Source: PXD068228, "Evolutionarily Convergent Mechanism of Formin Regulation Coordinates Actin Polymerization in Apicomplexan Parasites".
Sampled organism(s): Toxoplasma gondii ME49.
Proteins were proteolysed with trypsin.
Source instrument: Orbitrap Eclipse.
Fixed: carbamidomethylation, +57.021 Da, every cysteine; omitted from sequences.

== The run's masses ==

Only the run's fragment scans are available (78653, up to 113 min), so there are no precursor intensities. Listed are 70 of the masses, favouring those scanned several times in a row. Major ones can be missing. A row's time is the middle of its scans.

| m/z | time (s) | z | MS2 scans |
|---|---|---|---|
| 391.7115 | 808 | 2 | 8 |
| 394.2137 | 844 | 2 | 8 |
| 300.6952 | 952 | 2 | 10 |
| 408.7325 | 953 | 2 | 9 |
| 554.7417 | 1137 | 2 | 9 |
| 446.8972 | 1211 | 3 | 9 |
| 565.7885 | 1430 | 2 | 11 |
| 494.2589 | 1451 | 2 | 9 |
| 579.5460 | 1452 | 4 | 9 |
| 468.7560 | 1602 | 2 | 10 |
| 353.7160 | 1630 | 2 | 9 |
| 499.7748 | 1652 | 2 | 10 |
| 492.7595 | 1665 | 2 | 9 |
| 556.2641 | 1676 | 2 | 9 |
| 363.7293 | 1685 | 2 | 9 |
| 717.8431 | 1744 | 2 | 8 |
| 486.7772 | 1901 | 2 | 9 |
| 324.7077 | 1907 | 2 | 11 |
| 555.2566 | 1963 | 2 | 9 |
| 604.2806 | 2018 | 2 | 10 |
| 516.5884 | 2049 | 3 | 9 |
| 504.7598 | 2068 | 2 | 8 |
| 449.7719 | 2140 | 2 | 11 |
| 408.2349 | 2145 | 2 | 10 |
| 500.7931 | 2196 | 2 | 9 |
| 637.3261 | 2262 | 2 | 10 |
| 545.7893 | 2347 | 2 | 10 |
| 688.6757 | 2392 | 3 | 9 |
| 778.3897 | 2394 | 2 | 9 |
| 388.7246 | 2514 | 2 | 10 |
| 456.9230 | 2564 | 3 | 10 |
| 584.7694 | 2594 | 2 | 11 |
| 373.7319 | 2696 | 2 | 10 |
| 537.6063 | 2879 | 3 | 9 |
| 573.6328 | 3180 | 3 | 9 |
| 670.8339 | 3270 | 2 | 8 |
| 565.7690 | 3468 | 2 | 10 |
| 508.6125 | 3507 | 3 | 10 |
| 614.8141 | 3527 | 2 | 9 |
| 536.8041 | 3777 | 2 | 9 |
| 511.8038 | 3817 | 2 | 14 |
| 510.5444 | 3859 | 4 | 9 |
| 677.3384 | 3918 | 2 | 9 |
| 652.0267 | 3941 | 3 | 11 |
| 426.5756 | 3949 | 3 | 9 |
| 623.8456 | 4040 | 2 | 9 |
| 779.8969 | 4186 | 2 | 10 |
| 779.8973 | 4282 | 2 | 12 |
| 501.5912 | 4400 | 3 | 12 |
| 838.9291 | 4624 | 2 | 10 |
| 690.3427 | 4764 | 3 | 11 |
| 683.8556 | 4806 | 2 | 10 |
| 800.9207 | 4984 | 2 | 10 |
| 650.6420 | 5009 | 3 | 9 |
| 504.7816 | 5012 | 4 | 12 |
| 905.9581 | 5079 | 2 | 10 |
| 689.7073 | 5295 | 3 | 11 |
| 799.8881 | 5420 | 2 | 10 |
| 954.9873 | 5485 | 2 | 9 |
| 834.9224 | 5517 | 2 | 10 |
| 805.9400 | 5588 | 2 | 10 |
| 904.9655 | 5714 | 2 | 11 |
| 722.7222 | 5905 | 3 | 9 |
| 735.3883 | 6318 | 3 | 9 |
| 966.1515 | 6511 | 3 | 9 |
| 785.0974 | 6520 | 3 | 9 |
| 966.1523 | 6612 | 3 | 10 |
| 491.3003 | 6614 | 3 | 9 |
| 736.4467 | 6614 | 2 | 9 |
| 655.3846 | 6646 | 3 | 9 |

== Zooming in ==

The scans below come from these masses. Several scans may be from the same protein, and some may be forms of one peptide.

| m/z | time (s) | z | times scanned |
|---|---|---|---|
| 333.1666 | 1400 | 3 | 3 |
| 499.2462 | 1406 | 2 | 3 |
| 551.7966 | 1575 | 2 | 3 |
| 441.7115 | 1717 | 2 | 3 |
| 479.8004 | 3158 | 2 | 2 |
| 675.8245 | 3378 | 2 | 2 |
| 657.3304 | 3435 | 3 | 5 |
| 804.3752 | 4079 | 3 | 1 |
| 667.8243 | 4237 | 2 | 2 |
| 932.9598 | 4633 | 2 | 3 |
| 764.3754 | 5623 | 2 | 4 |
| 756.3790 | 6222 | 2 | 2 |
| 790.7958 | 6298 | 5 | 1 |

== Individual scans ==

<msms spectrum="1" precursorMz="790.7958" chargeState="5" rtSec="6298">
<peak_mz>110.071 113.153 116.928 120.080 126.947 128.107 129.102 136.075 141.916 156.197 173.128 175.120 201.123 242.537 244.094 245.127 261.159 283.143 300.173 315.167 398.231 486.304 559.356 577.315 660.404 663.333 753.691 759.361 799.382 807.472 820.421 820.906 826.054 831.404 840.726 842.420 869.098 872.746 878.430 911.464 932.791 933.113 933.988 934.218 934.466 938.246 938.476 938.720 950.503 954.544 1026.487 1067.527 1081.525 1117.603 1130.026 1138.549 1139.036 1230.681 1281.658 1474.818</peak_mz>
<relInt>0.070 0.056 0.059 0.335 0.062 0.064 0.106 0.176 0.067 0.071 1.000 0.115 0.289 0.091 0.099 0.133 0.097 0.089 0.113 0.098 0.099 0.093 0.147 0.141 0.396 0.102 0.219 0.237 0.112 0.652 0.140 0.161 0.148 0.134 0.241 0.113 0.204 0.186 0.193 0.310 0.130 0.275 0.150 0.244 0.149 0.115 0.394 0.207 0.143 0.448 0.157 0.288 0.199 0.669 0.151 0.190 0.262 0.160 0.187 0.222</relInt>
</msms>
Marked peaks:
mz,ion
110.071,imm. H
120.080,imm. F
136.075,imm. Y
173.128,a2
175.120,y1
201.123,b2
244.094,int NE
245.127,int PF
261.159,int FI
283.143,int PAN
315.167,b3
559.356,y5
660.404,y6
799.382,b14++
807.472,y7
826.054,b22+++
954.544,y8
1117.603,y9
1230.681,y10
1474.818,y12
Putative peptide: SINENLRPPANFDETPRGENHSPFIYFFTSALLR (strong, 90%)

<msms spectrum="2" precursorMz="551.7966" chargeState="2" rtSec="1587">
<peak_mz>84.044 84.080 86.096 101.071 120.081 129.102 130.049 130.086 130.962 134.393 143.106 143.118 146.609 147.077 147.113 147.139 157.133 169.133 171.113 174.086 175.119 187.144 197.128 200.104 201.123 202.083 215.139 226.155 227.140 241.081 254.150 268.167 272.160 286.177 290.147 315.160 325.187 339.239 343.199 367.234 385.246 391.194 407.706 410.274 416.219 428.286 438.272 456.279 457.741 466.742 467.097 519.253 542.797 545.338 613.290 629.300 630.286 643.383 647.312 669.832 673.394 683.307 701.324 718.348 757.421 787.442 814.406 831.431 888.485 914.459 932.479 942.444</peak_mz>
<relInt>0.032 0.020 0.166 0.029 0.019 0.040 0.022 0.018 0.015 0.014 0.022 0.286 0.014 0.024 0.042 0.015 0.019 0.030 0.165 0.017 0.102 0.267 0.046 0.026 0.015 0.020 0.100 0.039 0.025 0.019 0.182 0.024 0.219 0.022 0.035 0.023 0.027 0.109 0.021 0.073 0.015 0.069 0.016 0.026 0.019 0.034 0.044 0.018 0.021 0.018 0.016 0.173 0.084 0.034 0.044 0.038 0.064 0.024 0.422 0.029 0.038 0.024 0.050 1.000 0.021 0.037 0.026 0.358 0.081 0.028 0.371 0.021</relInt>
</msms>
Marked peaks:
mz,ion
84.044,imm. Q-NH3
86.096,imm. L/I
101.071,imm. Q
143.118,a2
171.113,b2
175.119,y1
200.104,int AQ
254.150,b3-H2O
268.167,int TLA-H2O
272.160,b3
286.177,int TLA
290.147,y2
367.234,b4-H2O
385.246,b4
391.194,y3
407.706,y7-NH3++
416.219,y7++
428.286,a5
438.272,b5-H2O
456.279,b5
457.741,y8-H2O++
466.742,y8++
519.253,y4
629.300,y5-H2O
630.286,y5-NH3
647.312,y5
701.324,y6-NH3
718.348,y6
814.406,y7-NH3
831.431,y7
914.459,y8-H2O
932.479,y8
Putative peptide: GLTLAQQTDR (very strong, 99%)
Another precursor seems to contribute: TLTNQAVTVR (2+), giving b2 215.139, y5 545.338, y6 673.394, y7 787.442, y8 888.485

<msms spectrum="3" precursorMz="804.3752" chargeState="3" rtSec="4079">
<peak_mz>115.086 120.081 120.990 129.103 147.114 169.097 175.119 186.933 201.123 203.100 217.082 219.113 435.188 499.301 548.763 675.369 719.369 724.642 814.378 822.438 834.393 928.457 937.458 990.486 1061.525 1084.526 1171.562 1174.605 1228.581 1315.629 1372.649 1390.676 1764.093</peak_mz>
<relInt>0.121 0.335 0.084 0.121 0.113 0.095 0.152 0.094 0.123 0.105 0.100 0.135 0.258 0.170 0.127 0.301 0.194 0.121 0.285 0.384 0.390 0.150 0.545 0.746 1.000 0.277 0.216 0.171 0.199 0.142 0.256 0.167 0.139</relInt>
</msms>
Marked peaks:
mz,ion
120.081,imm. F
129.103,y1-H2O
147.114,y1
169.097,b2
675.369,y6
814.378,b9
822.438,y7
937.458,y8
1084.526,y9
1171.562,y10
1228.581,y11
1315.629,y12
1372.649,y13
Putative peptide: APTGQNSTGPQGSGSFDFGEQLTK (strong, 90%)

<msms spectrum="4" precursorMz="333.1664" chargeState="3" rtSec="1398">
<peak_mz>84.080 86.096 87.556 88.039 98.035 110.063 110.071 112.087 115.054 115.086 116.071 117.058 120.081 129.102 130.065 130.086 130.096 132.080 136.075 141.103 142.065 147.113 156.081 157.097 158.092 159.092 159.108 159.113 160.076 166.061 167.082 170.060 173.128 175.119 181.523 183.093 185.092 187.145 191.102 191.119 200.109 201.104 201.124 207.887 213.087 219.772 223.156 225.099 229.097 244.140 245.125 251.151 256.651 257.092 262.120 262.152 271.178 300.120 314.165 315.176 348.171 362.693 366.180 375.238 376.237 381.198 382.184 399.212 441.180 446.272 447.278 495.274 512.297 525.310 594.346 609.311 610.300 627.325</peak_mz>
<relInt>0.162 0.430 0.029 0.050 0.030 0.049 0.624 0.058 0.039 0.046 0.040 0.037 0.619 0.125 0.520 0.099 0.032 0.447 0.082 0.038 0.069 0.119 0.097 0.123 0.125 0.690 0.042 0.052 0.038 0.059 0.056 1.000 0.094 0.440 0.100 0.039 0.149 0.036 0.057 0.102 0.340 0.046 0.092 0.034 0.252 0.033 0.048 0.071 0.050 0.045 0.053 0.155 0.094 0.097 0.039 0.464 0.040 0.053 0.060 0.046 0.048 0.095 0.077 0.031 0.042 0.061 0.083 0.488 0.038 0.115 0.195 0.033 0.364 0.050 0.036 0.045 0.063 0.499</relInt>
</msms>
Marked peaks:
mz,ion
86.096,imm. L/I
88.039,imm. D
110.071,imm. H
112.087,imm. R-NH3
157.097,int SP-CO
158.092,y1-NH3
159.092,imm. W
167.082,int SP-H2O
175.119,y1
185.092,int SP
191.102,y3-H2O++
200.109,y3++
213.087,int PD
223.156,int LH-CO
225.099,int HS
244.140,y2-H2O
245.125,y2-NH3
251.151,int LH
256.651,y4++
262.152,y2
300.120,int SPD
314.165,y5++
362.693,y6++
366.180,int DLH
381.198,y3-H2O
382.184,y3-NH3
399.212,y3
495.274,y4-NH3
512.297,y4
609.311,y5-H2O
610.300,y5-NH3
627.325,y5
Putative peptide: WSPDLHSR (very strong, 99%)

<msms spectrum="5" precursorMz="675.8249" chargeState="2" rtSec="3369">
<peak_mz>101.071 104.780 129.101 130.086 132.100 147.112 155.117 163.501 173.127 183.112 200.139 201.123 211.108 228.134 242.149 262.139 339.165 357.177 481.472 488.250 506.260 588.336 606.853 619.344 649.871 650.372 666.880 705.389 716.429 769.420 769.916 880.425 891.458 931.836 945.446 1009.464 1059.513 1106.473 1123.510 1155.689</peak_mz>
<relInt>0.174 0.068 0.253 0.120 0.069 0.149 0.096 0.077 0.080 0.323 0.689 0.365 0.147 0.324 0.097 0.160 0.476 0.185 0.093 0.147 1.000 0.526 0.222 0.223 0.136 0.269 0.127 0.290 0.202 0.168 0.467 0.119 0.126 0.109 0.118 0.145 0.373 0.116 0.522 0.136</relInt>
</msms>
Marked peaks:
mz,ion
129.101,y1-H2O
130.086,y1-NH3
147.112,y1
200.139,a2
211.108,b2-NH3
228.134,b2
262.139,y2
339.165,int LNE-H2O
357.177,int LNE
488.250,y4-H2O
506.260,y4
619.344,y5
880.425,y7
1009.464,y8
1059.513,y9-CH4SO
1106.473,y9-NH3
1123.510,y9
Putative peptide: NLNENM[+15.9949]LPFDK (very strong, 99%)

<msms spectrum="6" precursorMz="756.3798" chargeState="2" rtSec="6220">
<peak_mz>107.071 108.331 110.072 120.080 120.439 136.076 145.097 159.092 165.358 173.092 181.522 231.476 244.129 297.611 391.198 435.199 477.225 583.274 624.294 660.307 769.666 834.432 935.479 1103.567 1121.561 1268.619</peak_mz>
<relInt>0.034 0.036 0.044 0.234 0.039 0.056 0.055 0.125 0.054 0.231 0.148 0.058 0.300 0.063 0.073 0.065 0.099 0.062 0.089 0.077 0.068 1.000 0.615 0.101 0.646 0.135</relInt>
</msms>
Marked peaks:
mz,ion
120.080,imm. F
145.097,a2
159.092,imm. W
173.092,b2
244.129,b3
391.198,b4
477.225,y5
624.294,y6
834.432,y8
935.479,y9
1121.561,y10
1268.619,y11
Putative peptide: TAAFWTPLFGMGGR (very strong, 99%)

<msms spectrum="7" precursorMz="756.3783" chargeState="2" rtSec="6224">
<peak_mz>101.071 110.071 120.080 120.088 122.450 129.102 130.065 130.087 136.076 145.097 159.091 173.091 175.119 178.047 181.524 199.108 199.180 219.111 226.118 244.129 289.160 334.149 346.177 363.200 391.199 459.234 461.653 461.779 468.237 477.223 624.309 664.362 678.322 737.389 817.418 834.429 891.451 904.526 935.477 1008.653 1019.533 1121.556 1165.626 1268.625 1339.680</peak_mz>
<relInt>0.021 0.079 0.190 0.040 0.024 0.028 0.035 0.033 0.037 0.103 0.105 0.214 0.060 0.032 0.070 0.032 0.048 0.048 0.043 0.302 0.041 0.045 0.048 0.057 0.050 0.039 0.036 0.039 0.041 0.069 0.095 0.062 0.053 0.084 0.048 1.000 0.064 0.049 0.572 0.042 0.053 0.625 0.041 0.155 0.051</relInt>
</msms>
Same precursor as scan 6 and at about the same time. Shared peaks include scan 6's b2, b3, b4, y5, y8, y9, y10 and y11.
Marked peaks:
mz,ion
120.080,imm. F
145.097,a2
159.091,imm. W
173.091,b2
175.119,y1
199.108,int TP
219.111,int AF
226.118,b3-H2O
244.129,b3
289.160,y3
363.200,a4
391.199,b4
459.234,y9-H2O++
468.237,y9++
477.223,y5
678.322,b6
834.429,y8
935.477,y9
1121.556,y10
1268.625,y11
Putative peptide: TAAFWTPLFGMGGR (very strong, 99%)

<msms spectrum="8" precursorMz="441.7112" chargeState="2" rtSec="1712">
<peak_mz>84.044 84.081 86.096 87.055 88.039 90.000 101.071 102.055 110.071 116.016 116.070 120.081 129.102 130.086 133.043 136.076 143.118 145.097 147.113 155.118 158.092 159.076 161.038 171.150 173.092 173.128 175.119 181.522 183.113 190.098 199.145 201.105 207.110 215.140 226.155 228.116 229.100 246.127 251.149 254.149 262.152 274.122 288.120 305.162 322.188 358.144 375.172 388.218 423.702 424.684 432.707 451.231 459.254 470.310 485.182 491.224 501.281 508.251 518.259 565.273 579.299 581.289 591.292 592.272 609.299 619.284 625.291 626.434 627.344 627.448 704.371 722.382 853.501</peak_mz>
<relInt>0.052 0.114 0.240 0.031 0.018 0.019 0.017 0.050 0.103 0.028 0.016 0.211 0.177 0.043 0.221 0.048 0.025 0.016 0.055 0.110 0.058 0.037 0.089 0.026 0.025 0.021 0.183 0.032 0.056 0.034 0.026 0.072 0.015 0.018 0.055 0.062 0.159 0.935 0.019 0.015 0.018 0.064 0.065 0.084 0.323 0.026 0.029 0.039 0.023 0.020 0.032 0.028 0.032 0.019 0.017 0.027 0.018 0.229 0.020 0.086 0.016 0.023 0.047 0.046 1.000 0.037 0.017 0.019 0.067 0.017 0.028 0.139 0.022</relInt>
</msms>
Marked peaks:
mz,ion
84.044,imm. E-H2O
86.096,imm. L/I
102.055,imm. E
120.081,imm. F
133.043,a1
158.092,y1-NH3
159.076,int TG
175.119,y1
215.140,int LT
246.127,a2
274.122,b2
288.120,int TGE
305.162,y2-NH3
322.188,y2
375.172,b3
432.707,precursor-H2O++
451.231,y3
491.224,y4-NH3
508.251,y4
591.292,y5-H2O
592.272,y5-NH3
609.299,y5
704.371,y6-H2O
722.382,y6
Putative peptide: CLTGEFR (very strong, 99%)

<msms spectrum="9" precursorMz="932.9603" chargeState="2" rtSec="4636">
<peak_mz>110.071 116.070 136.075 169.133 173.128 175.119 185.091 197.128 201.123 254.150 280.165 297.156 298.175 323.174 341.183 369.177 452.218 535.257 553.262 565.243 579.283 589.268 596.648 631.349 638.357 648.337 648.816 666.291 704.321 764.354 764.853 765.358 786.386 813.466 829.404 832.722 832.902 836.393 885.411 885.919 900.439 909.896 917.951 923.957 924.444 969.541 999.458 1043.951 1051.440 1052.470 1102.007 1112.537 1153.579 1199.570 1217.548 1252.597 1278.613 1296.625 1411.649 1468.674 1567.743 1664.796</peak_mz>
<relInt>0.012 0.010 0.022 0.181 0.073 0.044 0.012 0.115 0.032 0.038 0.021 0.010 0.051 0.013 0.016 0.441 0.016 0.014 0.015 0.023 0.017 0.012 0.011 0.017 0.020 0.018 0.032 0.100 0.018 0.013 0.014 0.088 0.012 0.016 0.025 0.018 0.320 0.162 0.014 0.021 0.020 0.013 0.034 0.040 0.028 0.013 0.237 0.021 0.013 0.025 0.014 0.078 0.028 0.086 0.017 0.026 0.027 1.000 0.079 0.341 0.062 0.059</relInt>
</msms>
Marked peaks:
mz,ion
136.075,imm. Y
169.133,int PV-CO
173.128,a2
175.119,y1
185.091,int PS
197.128,int PV
201.123,b2
254.150,int PVG
280.165,b3-H2O
298.175,b3
369.177,int PVGD
553.262,int PVGDPS
565.243,y4
631.349,int PSLYAV
648.337,b7-H2O
648.816,y11++
666.291,y5
765.358,y6
832.902,y15++
836.393,y7
923.957,precursor-H2O++
924.444,precursor-NH3++
999.458,y8
1112.537,y9
1199.570,y10
1278.613,y11-H2O
1296.625,y11
1411.649,y12
1468.674,y13
1567.743,y14
1664.796,y15
Putative peptide: SLPVGDPSLYAVTCTER (very strong, 99%)

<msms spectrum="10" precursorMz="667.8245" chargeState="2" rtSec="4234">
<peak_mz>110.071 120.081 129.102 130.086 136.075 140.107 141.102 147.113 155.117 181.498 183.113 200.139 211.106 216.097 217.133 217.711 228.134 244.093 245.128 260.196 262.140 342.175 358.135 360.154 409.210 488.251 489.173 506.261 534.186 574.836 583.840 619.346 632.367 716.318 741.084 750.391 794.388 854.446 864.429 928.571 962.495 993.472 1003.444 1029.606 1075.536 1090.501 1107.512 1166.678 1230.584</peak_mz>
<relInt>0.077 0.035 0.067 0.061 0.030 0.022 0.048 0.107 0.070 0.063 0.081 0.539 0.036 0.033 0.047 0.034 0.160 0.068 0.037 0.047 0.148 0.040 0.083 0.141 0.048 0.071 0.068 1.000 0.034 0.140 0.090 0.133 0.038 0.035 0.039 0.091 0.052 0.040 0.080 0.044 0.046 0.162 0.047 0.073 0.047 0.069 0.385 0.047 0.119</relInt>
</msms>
Relative to scan 5, the neutral mass is about 16.00 Da lighter. The peaks in common include that scan's b2, y1, y2, y4 and y5. Moved by the same mass: that scan's y7 to 864.429, y8 to 993.472, y9 to 1107.512.
Marked peaks:
mz,ion
120.081,imm. F
129.102,y1-H2O
130.086,y1-NH3
147.113,y1
200.139,a2
211.106,b2-NH3
216.097,int NE-CO
217.133,int PF-CO
228.134,b2
244.093,int NE
245.128,int PF
262.140,y2
342.175,b3
358.135,int NEN
360.154,int PFD
409.210,y3
488.251,y4-H2O
489.173,int NENM
506.261,y4
619.346,y5
750.391,y6
864.429,y7
993.472,y8
1107.512,y9
Putative peptide: NLNENMLPFDK (very strong, 99%)

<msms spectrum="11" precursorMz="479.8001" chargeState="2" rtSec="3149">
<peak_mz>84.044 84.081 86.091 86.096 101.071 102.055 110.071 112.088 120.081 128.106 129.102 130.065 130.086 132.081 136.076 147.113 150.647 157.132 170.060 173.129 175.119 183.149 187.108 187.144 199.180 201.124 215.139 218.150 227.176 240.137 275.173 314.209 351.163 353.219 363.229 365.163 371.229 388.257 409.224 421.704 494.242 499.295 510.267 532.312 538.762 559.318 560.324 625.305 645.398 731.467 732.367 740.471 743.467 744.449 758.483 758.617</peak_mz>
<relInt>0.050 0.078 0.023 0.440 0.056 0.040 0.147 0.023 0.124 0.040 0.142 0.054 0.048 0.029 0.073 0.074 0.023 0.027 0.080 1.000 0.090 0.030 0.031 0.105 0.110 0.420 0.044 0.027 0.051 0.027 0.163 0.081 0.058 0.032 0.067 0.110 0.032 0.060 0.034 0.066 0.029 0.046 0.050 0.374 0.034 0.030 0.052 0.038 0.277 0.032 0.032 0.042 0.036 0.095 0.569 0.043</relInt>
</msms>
Marked peaks:
mz,ion
84.081,imm. K-NH3
86.096,imm. L/I
129.102,y1-H2O
130.086,y1-NH3
147.113,y1
173.129,a2
199.180,int LL-CO
201.124,b2
218.150,y2
227.176,int LL
275.173,y3
314.209,b3
371.229,y4-NH3
388.257,y4
532.312,y6
645.398,y7
740.471,y8-H2O
758.483,y8
Putative peptide: TVLLGSIGAK (very strong, 99%)

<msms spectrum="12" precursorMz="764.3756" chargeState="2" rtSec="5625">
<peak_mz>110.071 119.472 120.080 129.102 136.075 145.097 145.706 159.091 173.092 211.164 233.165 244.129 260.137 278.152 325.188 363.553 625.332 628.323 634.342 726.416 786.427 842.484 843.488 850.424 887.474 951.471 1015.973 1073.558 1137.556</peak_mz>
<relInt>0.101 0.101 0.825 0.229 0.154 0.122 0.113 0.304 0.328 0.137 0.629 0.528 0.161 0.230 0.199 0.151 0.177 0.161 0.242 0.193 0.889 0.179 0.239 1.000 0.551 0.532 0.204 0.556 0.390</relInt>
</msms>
Relative to scan 6, the neutral mass is about 15.99 Da heavier. Recurring here: that scan's b2 and b3. Shifted by that mass: scan 6's y8 to 850.424, y9 to 951.471, y10 to 1137.556.
Marked peaks:
mz,ion
120.080,imm. F
145.097,a2
159.091,imm. W
173.092,b2
244.129,b3
786.427,y8-CH4SO
850.424,y8
887.474,y9-CH4SO
951.471,y9
1073.558,y10-CH4SO
1137.556,y10
Putative peptide: TAAFWTPLFGM[+15.9949]GGR (strong, 90%)

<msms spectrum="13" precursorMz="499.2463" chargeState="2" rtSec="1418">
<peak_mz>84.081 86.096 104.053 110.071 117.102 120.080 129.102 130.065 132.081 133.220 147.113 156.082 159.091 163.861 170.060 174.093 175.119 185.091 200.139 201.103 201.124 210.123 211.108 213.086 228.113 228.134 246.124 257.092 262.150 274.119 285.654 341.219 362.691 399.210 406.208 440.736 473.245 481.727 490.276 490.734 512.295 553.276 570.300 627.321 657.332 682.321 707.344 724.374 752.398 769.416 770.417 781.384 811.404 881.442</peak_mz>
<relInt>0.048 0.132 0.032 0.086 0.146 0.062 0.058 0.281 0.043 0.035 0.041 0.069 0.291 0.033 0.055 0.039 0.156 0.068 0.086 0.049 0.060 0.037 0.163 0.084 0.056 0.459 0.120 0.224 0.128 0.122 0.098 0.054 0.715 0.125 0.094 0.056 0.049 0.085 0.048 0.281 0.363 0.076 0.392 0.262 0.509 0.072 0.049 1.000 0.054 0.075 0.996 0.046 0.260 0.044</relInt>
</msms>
The same neutral mass as scan 4, in a different charge state and at about the same time. Recurring here: scan 4's y1, y2, y3, y4, y5 and y6++.
Marked peaks:
mz,ion
86.096,imm. L/I
110.071,imm. H
159.091,imm. W
175.119,y1
185.091,int SP
213.086,int PD
246.124,a2
262.150,y2
274.119,b2
362.691,y6++
399.210,y3
406.208,y7++
490.734,precursor-NH3++
512.295,y4
627.321,y5
707.344,y6-NH3
724.374,y6
811.404,y7
Putative peptide: WSPDLHSR (very strong, 99%)

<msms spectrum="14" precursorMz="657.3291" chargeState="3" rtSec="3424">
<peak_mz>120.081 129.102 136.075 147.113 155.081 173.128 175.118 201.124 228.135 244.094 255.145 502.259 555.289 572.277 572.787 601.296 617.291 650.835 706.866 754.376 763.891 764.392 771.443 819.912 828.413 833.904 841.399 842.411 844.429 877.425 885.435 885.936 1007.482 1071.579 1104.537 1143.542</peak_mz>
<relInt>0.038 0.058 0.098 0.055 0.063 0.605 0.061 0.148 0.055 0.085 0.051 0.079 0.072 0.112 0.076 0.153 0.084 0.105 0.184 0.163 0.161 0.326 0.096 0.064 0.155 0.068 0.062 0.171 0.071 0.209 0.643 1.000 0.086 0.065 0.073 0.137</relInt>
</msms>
Marked peaks:
mz,ion
120.081,imm. F
173.128,a2
175.118,y1
201.124,b2
228.135,int IN
244.094,int NE
255.145,y2-NH3
502.259,y4
572.277,y10++
617.291,y5
706.866,y12++
763.891,y13++
828.413,y14++
841.399,b15-NH3++
885.435,y15++
885.936,y15++ 13C
1143.542,y10
Putative peptide: SINENLRPPANFDETPR (very strong, 99%)

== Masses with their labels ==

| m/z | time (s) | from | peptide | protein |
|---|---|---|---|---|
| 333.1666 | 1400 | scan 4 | WSPDLHSR | GAPM2B |
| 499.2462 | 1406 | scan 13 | WSPDLHSR | GAPM2B |
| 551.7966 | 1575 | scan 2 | GLTLAQQTDR | Transmembrane protein (S8EYI6) |
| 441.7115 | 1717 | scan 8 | CLTGEFR | GAPM2B |
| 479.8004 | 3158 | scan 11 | TVLLGSIGAK | Transmembrane protein (S8EYI6) |
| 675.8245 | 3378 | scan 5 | NLNENM[+15.9949]LPFDK | GAPM2B |
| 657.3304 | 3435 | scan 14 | SINENLRPPANFDETPR | GAPM2B |
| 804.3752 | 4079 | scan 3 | APTGQNSTGPQGSGSFDFGEQLTK | GAPM2B |
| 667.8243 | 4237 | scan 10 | NLNENMLPFDK | GAPM2B |
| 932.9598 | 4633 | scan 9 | SLPVGDPSLYAVTCTER | Transmembrane protein (S8EYI6) |
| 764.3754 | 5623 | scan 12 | TAAFWTPLFGM[+15.9949]GGR | Transmembrane protein (S8EYI6) |
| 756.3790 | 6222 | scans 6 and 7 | TAAFWTPLFGMGGR | Transmembrane protein (S8EYI6) |
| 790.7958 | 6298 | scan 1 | SINENLRPPANFDETPRGENHSPFIYFFTSALLR | GAPM2B |

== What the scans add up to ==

- Scans 1, 3, 4, 5, 8, 10, 13 and 14: 6 peptides of Glideosome-associated protein with multiple-membrane spans GAPM2B (GAPM2B, S8F2F5). These scans cover residues 30-53, 58-91, 304-322 and 349-355 of its 426 residues.
- Scans 2, 6, 7, 9, 11 and 12: 4 peptides of Transmembrane protein (TGME49_310370, S8EYI6). These scans cover residues 221-230 and 504-544 of its 595 residues.